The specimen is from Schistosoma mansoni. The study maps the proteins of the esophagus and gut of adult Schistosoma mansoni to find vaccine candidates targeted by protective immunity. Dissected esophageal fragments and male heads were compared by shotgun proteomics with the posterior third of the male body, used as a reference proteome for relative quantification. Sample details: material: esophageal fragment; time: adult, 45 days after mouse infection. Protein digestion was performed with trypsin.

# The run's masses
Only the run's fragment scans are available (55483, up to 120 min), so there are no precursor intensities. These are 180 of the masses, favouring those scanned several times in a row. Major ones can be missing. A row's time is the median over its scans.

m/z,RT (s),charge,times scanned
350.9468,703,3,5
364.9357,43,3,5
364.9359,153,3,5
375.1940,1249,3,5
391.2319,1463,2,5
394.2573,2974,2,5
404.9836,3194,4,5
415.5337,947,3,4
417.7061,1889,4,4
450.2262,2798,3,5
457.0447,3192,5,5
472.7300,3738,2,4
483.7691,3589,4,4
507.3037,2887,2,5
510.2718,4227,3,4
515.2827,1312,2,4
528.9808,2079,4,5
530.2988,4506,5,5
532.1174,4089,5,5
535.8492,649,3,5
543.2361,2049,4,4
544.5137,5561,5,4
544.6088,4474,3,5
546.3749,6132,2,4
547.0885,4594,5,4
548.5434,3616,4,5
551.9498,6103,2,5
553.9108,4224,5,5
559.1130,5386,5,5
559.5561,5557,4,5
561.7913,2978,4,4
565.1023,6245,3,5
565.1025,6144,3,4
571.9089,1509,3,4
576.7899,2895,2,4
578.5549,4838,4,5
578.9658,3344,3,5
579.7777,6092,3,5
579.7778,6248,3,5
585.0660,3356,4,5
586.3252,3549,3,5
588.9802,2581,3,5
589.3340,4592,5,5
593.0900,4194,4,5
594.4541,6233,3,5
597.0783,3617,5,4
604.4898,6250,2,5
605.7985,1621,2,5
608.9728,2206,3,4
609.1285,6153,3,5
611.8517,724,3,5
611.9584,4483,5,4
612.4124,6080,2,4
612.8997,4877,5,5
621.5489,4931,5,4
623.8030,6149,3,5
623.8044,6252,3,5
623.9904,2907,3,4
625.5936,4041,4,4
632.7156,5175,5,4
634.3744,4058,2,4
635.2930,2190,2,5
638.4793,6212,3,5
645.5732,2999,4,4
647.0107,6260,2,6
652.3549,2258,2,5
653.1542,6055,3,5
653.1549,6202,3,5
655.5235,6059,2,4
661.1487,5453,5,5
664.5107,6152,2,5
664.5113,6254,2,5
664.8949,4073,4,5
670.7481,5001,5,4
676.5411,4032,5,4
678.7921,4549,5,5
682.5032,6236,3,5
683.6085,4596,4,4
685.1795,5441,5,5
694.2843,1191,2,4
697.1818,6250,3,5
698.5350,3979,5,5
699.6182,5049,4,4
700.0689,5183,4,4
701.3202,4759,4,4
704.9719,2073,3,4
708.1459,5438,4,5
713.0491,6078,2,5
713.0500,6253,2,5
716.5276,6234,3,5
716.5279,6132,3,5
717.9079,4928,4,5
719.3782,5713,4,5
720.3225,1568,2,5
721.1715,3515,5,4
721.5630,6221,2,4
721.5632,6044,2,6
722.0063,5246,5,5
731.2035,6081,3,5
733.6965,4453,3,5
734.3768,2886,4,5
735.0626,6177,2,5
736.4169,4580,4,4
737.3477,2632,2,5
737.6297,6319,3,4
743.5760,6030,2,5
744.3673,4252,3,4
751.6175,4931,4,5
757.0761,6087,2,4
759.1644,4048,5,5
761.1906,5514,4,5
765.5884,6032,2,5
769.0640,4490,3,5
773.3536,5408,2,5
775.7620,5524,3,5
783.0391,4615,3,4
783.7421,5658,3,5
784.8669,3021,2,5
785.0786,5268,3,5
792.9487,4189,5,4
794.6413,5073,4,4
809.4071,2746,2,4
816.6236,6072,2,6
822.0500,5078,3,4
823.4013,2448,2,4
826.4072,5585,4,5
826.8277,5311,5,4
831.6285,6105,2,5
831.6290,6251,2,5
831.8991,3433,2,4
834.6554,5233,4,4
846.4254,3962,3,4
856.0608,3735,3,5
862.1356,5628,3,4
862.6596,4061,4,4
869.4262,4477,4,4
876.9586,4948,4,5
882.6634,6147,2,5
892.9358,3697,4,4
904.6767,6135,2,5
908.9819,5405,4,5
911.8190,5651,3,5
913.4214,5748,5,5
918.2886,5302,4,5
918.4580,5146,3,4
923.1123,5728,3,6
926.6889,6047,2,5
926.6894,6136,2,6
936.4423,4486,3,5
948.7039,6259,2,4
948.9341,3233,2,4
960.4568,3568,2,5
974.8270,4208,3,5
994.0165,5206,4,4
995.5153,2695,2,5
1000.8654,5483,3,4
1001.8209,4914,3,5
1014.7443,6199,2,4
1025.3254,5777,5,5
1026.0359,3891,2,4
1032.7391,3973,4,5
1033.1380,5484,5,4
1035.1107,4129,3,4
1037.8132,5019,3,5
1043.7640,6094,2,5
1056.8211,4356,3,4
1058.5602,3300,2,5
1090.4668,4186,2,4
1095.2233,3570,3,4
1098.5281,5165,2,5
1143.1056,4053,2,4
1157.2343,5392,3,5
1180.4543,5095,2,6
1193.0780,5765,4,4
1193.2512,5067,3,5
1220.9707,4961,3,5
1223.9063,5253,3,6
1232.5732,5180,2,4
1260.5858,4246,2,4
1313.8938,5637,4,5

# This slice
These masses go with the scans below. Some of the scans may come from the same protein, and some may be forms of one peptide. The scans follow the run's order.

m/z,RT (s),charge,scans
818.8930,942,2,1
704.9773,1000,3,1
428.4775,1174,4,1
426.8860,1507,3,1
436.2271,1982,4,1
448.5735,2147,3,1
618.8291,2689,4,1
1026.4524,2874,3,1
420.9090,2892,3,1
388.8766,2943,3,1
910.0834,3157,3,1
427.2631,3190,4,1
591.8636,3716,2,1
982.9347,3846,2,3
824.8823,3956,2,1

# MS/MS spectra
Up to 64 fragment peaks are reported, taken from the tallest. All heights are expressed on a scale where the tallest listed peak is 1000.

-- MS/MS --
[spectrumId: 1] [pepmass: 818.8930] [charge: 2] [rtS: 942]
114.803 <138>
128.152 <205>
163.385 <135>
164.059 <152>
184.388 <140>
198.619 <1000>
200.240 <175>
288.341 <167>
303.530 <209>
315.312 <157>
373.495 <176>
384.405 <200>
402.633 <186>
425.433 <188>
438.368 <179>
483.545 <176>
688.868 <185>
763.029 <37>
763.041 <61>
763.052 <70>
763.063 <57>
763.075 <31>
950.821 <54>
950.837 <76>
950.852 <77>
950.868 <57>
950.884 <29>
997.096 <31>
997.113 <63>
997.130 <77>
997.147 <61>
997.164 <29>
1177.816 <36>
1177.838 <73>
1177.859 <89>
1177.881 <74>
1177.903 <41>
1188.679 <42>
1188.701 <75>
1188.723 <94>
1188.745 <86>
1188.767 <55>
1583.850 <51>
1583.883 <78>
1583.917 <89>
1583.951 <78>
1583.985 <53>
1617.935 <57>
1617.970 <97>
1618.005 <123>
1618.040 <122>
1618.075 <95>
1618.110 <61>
Annotated peaks: no ion series assigned
Shortlist: not identified

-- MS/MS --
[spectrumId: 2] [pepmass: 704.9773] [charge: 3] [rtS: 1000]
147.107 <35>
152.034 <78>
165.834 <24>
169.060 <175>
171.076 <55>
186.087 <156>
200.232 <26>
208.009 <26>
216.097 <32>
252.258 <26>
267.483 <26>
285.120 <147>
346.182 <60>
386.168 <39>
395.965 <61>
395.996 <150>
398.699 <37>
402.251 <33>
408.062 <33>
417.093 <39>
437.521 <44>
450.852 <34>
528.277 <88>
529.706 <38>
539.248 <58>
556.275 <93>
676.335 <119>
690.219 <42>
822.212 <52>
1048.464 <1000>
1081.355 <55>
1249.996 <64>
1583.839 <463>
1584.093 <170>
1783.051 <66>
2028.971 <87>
Annotated peaks: no ion series assigned
Shortlist: no confident match

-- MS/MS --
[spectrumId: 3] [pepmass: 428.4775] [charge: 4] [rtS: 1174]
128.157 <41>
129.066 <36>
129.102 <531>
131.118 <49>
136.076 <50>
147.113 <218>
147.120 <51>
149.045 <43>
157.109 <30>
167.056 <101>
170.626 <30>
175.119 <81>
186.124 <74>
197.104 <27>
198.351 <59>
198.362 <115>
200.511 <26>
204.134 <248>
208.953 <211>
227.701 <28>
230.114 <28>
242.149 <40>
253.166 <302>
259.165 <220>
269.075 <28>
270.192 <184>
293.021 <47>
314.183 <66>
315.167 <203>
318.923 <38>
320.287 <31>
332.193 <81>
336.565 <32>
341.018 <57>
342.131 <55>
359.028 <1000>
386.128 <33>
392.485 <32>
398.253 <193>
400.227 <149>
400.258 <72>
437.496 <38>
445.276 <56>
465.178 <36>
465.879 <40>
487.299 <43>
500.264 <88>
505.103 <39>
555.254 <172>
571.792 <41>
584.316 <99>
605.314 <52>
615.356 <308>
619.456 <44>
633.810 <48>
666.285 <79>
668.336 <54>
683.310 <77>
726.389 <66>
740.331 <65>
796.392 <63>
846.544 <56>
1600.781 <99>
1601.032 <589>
Annotated peaks:
y1: 147.113
y2: 204.134
y3: 332.193
y4: 445.276
y9²⁺: 500.264
b2: 270.192
b3: 398.253
b5: 584.316
b11²⁺: 633.810
y1-H2O: 129.102
y2-H2O: 186.124
y3-H2O: 314.183
y3-NH3: 315.167
b2-NH3: 253.166
int. PED: 342.131
Shortlist: {"LRQEGQGRPEDIQGK": 0.99}
Source protein: Spliceosome-associated protein CWC15 homolog (G4LVC1)

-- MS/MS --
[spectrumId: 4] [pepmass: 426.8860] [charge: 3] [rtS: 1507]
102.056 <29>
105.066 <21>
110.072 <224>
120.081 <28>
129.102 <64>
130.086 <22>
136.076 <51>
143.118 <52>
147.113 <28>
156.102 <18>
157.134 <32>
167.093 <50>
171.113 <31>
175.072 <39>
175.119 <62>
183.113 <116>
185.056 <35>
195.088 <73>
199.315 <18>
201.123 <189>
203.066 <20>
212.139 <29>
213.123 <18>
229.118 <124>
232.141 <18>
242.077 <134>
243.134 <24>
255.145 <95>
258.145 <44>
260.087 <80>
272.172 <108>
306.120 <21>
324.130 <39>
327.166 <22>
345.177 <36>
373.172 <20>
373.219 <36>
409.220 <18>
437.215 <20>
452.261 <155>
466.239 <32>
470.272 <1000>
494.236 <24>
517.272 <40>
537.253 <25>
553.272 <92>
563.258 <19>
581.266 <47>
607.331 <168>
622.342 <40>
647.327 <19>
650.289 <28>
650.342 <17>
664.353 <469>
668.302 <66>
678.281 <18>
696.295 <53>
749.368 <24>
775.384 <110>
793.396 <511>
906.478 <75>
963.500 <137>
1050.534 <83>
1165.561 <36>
Annotated peaks:
y1: 175.119
y2: 272.172
y3: 373.219
y4: 470.272
y5: 607.331
y6: 664.353
y7: 793.396
y8: 906.478
y9: 963.500
y10: 1050.534
y11: 1165.561
b2: 229.118
b4: 373.172
y2-NH3: 255.145
y4-H2O: 452.261
y6-NH3: 647.327
y7-H2O: 775.384
a2: 201.123
a4: 345.177
int. GL-CO: 143.118
int. GH-CO: 167.093
int. GL: 171.113
int. DS-CO: 175.072
int. DS-H2O: 185.056
int. GH: 195.088
int. DS: 203.066
int. DSG-H2O: 242.077
int. LE: 243.134
int. SGL: 258.145
int. DSG: 260.087
int. EGH-H2O: 306.120
int. EGH: 324.130
int. LEGH: 437.215
immonium E: 102.056
immonium H: 110.072
Shortlist: {"IDSGLEGHPTPR": 0.75}

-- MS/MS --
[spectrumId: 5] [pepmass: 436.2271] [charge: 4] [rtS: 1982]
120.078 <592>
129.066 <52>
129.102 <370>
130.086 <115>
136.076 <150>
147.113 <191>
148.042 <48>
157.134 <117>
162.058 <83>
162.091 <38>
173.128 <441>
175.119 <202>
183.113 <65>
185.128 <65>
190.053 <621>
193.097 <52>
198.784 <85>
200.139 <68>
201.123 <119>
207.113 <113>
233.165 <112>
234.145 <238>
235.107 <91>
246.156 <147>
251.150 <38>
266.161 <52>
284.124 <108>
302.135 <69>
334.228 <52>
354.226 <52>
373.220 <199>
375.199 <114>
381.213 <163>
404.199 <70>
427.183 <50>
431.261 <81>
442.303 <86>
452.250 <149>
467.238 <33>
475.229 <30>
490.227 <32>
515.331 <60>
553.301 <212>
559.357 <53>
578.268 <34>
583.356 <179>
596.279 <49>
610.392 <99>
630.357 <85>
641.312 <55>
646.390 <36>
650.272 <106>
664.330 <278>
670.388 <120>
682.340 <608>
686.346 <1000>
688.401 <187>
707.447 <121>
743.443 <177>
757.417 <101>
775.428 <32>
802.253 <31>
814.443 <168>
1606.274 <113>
Annotated peaks:
y1: 175.119
y2: 246.156
y3: 375.199
y4: 490.227
y6: 686.346
y7: 814.443
y11²⁺: 641.312
a2: 233.165
int. SNHK: 467.238
Shortlist: {"IFSIESNHKPVDEAR": 0.98}
Source protein: Eukaryotic translation initiation factor 5B (A0A5K4FB40)

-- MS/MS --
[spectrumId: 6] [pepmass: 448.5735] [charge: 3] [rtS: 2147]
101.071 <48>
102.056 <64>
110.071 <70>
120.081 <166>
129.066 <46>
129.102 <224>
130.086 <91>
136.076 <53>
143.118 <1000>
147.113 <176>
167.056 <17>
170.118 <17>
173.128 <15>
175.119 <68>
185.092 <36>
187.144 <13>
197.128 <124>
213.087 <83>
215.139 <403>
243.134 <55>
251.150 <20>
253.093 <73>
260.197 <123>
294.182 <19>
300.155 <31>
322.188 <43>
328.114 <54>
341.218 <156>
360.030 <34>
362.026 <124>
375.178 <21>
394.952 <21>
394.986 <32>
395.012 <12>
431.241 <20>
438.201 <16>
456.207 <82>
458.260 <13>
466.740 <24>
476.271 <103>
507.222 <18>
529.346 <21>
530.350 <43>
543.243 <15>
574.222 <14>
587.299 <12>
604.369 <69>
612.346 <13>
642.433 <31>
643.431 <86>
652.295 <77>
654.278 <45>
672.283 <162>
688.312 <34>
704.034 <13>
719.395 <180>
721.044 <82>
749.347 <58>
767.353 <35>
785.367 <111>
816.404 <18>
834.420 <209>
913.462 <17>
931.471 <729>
Annotated peaks:
y1: 147.113
y2: 260.197
y4: 476.271
y5: 604.369
y6: 719.395
y7: 834.420
y8: 931.471
y10²⁺: 587.299
b3: 300.155
y1-H2O: 129.102
y1-NH3: 130.086
y4-H2O: 458.260
y7-H2O: 816.404
y8-H2O: 913.462
a2: 143.118
int. PD-CO: 185.092
int. PD: 213.087
int. IE-CO: 215.139
int. IE: 243.134
int. PDD: 328.114
int. PDDK: 456.207
int. PDDKS: 543.243
int. PDDKSE: 672.283
immonium E: 102.056
Shortlist: {"GIEIPDDKSEIK": 0.99}
Source protein: Eukaryotic translation initiation factor 5B (A0A5K4FB40)

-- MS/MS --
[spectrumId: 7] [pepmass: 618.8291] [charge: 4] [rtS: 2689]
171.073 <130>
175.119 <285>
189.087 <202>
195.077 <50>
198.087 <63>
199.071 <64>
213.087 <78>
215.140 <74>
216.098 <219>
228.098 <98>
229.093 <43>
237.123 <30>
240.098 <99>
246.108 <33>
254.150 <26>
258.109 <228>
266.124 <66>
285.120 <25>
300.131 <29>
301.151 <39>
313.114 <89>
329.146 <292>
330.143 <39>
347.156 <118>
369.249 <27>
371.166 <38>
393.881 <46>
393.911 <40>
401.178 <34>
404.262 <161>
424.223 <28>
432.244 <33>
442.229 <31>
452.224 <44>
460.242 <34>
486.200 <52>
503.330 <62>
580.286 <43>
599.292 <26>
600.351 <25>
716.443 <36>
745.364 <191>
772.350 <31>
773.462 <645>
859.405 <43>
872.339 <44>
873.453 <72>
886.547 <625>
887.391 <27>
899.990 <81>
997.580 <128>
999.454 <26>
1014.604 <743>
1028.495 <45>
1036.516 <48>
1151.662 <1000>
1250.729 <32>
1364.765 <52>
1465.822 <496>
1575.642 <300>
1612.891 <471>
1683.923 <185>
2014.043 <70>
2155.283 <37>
Annotated peaks:
y1: 175.119
y3: 404.262
y4: 503.330
y6: 716.443
y7: 773.462
y8: 886.547
y9: 1014.604
y10: 1151.662
y11: 1250.729
y12: 1364.765
y13: 1465.822
y14: 1612.891
y15: 1683.923
b2: 189.087
b4: 347.156
b5: 460.242
y5-NH3: 600.351
y9-NH3: 997.580
b3-H2O: 258.109
b4-H2O: 329.146
b5-H2O: 442.229
b8-NH3: 772.350
a5: 432.244
int. TN-H2O: 198.087
int. IT: 215.140
int. TN: 216.098
int. SSA-H2O: 228.098
int. NN: 229.093
int. SSA: 246.108
int. HQ: 266.124
int. NNA: 300.131
int. TNN: 330.143
int. TNNA: 401.178
int. TNVH: 452.224
Shortlist: {"TSSAITNNAFTNVHQLGVNVTKR": 0.99}
Source protein: Serine/threonine protein phosphatase 2A regulatory subunit (G4V7Y4)

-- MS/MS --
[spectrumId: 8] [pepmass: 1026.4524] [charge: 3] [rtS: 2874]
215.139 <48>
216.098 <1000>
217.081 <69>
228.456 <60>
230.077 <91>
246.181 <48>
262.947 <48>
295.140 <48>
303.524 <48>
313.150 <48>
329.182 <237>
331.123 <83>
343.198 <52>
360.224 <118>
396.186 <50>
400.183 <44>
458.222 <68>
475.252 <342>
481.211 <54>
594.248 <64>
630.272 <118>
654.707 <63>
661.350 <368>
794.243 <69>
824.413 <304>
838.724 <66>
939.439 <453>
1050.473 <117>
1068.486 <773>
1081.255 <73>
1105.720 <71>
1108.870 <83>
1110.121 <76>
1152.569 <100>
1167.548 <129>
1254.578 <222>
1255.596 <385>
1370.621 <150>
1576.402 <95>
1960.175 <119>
Annotated peaks:
y2: 246.181
y3: 360.224
y4: 475.252
y6: 661.350
y7: 824.413
y8: 939.439
y9: 1068.486
y10: 1167.548
y11: 1254.578
b2: 216.098
b3: 329.182
b4: 458.222
y3-NH3: 343.198
y9-H2O: 1050.473
int. ES: 217.081
int. ND: 230.077
int. PSQ-H2O: 295.140
int. PSQ: 313.150
int. TND: 331.123
int. SPSQ: 400.183
int. PSQTTD: 630.272
Shortlist: {"SQIESPSQTTDMSTTNDSVEDYSVDNVK": 0.90}
Source protein: Golgi resident protein GCP60 (G4M014)

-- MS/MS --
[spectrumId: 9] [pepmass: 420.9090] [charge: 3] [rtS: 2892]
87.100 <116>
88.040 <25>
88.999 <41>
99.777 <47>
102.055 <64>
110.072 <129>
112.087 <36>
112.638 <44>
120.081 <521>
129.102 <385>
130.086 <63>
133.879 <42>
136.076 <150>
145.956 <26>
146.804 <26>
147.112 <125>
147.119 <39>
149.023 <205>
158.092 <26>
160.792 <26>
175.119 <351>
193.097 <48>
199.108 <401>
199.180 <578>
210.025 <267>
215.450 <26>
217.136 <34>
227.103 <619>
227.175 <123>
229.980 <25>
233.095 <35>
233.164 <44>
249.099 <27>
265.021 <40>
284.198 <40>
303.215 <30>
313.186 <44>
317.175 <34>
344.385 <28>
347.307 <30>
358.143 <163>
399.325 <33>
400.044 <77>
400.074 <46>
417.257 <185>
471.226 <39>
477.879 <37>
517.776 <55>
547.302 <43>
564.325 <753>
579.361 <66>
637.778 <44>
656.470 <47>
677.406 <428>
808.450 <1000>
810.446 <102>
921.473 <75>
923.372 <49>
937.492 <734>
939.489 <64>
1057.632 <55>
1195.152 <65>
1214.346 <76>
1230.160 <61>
Annotated peaks:
y1: 175.119
y2: 303.215
y3: 417.257
y4: 564.325
y5: 677.406
y6: 808.450
y7: 937.492
y8²⁺: 517.776
b2: 227.175
y1-NH3: 158.092
y4-NH3: 547.302
a2: 199.180
int. PE-CO: 199.108
int. PE: 227.103
int. PEM: 358.143
int. LPEM: 471.226
immonium E: 102.055
immonium R-NH3: 112.087
immonium F: 120.081
Shortlist: {"ILPEMIFNKR": 0.99}
Source protein: Eukaryotic translation initiation factor 5B (A0A5K4FB40)

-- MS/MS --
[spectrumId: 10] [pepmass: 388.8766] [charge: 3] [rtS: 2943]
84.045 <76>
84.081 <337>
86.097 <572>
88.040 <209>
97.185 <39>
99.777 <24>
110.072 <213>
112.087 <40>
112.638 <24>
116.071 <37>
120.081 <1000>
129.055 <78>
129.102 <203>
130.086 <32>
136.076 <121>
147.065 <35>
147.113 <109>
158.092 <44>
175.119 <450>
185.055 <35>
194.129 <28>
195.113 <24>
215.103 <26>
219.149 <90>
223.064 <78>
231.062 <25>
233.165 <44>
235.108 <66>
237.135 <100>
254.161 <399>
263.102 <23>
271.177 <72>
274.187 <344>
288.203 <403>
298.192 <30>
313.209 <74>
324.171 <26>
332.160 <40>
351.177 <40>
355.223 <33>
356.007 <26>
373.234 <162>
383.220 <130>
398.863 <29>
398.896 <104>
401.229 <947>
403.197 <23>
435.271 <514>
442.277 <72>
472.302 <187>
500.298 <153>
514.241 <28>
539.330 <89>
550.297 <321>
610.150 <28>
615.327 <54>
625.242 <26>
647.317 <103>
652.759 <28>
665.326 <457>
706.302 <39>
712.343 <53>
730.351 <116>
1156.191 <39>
Annotated peaks:
y1: 175.119
y2: 288.203
y3: 435.271
y4: 550.297
y5: 665.326
b2: 254.161
b3: 401.229
b4: 500.298
b5: 615.327
b6: 730.351
y1-NH3: 158.092
y2-NH3: 271.177
y5-H2O: 647.317
b2-NH3: 237.135
b3-H2O: 383.220
b6-H2O: 712.343
a3: 373.234
a4: 472.302
int. VD: 215.103
int. DD: 231.062
int. DF-CO: 235.108
int. DF: 263.102
immonium L/I: 86.097
immonium D: 88.040
immonium R-NH3: 112.087
immonium F: 120.081
Shortlist: {"RPFVDDFIR": 0.99}
Source protein: Putative proteasome inhibitor (G4VGG1)

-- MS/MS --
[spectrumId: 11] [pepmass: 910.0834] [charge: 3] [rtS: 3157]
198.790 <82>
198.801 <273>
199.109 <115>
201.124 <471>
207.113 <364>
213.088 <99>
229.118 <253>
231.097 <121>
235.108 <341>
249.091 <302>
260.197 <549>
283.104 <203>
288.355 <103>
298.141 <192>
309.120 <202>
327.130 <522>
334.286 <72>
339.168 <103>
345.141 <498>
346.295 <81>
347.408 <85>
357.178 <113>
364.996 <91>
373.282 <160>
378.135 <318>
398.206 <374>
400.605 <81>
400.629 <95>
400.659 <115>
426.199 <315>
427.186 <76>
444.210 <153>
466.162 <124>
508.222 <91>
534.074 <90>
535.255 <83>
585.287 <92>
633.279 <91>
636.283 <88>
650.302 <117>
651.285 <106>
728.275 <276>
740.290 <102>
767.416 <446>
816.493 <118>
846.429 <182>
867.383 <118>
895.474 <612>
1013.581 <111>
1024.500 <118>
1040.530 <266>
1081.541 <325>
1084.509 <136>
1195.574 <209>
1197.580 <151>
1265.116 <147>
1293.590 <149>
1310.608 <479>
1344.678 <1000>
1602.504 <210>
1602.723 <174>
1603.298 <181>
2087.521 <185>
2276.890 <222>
Annotated peaks:
y2: 260.197
y3: 373.282
y6: 767.416
y7: 895.474
y8: 1024.500
y9: 1081.541
y10: 1195.574
y11: 1310.608
b2: 231.097
b3: 345.141
b4: 444.210
y11-NH3: 1293.590
b2-H2O: 213.088
b3-H2O: 327.130
b4-H2O: 426.199
b4-NH3: 427.186
int. PTGT: 357.178
int. SC[Carbamidomethyl]FI: 508.222
int. PTGTID: 585.287
Shortlist: {"ETNVSSSDEPTGTIDNGEQSC[Carbamidomethyl]FILK": 0.90}
Source protein: Golgi resident protein GCP60 (G4M014)

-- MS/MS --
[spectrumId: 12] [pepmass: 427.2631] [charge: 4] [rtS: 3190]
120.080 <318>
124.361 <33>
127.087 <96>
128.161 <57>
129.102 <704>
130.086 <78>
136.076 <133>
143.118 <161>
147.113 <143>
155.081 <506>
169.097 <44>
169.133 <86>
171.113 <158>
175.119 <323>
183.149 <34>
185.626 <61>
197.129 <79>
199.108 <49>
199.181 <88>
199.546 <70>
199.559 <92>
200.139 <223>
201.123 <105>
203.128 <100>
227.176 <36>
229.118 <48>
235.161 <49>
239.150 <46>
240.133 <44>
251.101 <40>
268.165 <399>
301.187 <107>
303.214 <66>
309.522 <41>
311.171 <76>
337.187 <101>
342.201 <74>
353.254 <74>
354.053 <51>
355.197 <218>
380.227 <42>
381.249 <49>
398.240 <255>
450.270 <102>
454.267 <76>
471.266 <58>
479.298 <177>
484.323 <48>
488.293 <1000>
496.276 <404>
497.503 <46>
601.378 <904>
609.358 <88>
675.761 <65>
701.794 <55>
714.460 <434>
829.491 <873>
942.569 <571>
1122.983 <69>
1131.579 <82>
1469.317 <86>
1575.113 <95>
Annotated peaks:
y1: 175.119
y2: 303.214
y4: 488.293
y5: 601.378
y6: 714.460
y7: 829.491
y8: 942.569
b2: 200.139
b3: 301.187
b4: 398.240
y4-NH3: 471.266
b4-H2O: 380.227
b5-H2O: 479.298
int. PG-CO: 127.087
int. GL-CO: 143.118
int. PG: 155.081
int. PV-CO: 169.133
int. GL: 171.113
int. PV: 197.129
int. TP: 199.108
int. LL-CO: 199.181
int. LD-CO: 201.123
int. LL: 227.176
int. LD: 229.118
int. PGL: 268.165
int. LLD: 342.201
int. PGLL: 381.249
int. PGLLD: 496.276
int. PGLLDI: 609.358
Shortlist: {"AKTPVPGLLDIIGQKR": 0.99}
Source protein: Golgi resident protein GCP60 (G4M014)

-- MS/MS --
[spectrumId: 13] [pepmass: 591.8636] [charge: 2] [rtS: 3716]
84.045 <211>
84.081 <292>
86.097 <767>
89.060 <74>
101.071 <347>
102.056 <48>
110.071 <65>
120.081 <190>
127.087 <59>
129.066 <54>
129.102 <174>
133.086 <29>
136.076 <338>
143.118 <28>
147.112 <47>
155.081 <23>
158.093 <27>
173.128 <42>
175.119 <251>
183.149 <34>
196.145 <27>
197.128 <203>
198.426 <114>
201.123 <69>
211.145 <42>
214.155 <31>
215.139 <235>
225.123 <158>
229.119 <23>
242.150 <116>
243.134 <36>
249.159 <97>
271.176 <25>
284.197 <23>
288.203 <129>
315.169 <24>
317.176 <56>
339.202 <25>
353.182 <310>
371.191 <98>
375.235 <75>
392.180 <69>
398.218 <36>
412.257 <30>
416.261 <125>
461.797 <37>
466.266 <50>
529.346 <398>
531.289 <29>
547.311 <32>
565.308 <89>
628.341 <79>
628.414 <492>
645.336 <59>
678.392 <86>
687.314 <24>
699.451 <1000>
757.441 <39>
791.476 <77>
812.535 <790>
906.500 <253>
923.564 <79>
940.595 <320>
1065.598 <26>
Annotated peaks:
y1: 175.119
y2: 288.203
y3: 416.261
y4: 529.346
y5: 628.414
y6: 699.451
y7: 812.535
y8: 940.595
b2: 243.134
b3: 371.191
y1-NH3: 158.093
y2-NH3: 271.176
y8-NH3: 923.564
b2-H2O: 225.123
b3-H2O: 353.182
b4-H2O: 466.266
a1: 102.056
a2: 215.139
int. LQ-CO: 214.155
int. LQ: 242.150
int. LAV: 284.197
int. QLAV: 412.257
immonium E-H2O: 84.045
immonium L/I: 86.097
immonium Q: 101.071
Shortlist: {"ELQLAVLQIR": 0.99}
Source protein: Proteasome assembly chaperone 2 (G4V7G3)

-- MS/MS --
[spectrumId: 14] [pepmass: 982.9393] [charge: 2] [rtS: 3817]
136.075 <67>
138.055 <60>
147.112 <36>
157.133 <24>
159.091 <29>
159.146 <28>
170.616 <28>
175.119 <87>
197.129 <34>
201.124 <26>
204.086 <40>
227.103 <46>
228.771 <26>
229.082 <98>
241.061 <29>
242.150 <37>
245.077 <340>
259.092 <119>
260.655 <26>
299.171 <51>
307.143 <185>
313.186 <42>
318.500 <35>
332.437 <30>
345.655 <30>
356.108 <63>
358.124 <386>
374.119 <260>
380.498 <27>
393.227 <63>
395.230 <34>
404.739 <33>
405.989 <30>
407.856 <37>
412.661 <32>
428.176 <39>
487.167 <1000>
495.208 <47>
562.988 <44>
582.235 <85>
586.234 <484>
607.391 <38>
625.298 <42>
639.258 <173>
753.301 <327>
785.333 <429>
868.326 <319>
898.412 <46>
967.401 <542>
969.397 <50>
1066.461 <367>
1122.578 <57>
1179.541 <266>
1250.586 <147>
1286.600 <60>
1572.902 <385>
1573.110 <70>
Annotated peaks: no ion series assigned
Shortlist: unassigned

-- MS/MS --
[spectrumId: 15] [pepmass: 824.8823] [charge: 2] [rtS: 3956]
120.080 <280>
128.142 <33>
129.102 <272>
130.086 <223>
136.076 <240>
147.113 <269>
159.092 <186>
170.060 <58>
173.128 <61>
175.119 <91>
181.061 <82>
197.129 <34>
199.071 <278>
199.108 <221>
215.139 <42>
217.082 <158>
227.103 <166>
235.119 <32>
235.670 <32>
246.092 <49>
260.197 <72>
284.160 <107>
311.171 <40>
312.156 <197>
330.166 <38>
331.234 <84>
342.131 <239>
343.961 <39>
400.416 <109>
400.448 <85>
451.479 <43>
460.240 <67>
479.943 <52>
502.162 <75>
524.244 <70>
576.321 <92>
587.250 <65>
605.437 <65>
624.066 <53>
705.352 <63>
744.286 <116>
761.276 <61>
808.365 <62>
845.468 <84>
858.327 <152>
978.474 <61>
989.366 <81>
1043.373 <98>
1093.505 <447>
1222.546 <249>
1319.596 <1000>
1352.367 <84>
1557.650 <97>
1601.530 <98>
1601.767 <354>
Annotated peaks:
y1: 147.113
y2: 260.197
y3: 331.234
y5: 576.321
y8: 978.474
y9: 1093.505
y10: 1222.546
y11: 1319.596
b2: 217.082
b3: 330.166
y1-H2O: 129.102
y1-NH3: 130.086
b2-H2O: 199.071
b3-H2O: 312.156
int. PE-CO: 199.108
int. PE: 227.103
int. NM: 246.092
int. PED: 342.131
int. PEDC[Carbamidomethyl]: 502.162
int. PEDC[Carbamidomethyl]LE: 744.286
Shortlist: {"[Acetyl]-SSLPEDC[Carbamidomethyl]LENMAIK": 0.99}
Source protein: Golgi resident protein GCP60 (G4M014)

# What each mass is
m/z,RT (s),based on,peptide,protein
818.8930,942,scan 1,unassigned,-
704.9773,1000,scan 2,unassigned,-
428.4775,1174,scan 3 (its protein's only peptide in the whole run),LRQEGQGRPEDIQGK,Spliceosome-associated protein CWC15 homolog (G4LVC1) (rests on one peptide)
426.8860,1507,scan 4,IDSGLEGHPTPR (uncertain),-
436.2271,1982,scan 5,IFSIESNHKPVDEAR,Eukaryotic translation initiation factor 5B (A0A5K4FB40)
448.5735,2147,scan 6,GIEIPDDKSEIK,Eukaryotic translation initiation factor 5B (A0A5K4FB40)
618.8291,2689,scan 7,TSSAITNNAFTNVHQLGVNVTKR,Serine/threonine protein phosphatase 2A regulatory subunit (G4V7Y4)
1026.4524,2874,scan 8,SQIESPSQTTDMSTTNDSVEDYSVDNVK,Golgi resident protein GCP60 (G4M014)
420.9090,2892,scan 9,ILPEMIFNKR,Eukaryotic translation initiation factor 5B (A0A5K4FB40)
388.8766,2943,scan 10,RPFVDDFIR,Putative proteasome inhibitor (G4VGG1)
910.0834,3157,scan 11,ETNVSSSDEPTGTIDNGEQSC[Carbamidomethyl]FILK,Golgi resident protein GCP60 (G4M014)
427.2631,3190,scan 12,AKTPVPGLLDIIGQKR,Golgi resident protein GCP60 (G4M014)
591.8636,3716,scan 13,ELQLAVLQIR,Proteasome assembly chaperone 2 (G4V7G3)
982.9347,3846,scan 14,unassigned,-
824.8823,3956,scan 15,[Acetyl]-SSLPEDC[Carbamidomethyl]LENMAIK,Golgi resident protein GCP60 (G4M014)

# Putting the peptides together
- Scans 5, 6 and 9: 3 peptides of Eukaryotic translation initiation factor 5B (A0A5K4FB40). These scans cover residues 140-151, 742-751 and 784-798 of its 866 residues.
- Scans 8, 11, 12 and 15: 4 peptides of Golgi resident protein GCP60 (G4M014). These scans cover residues 2-15, 69-84, 135-159 and 220-247 of its 495 residues.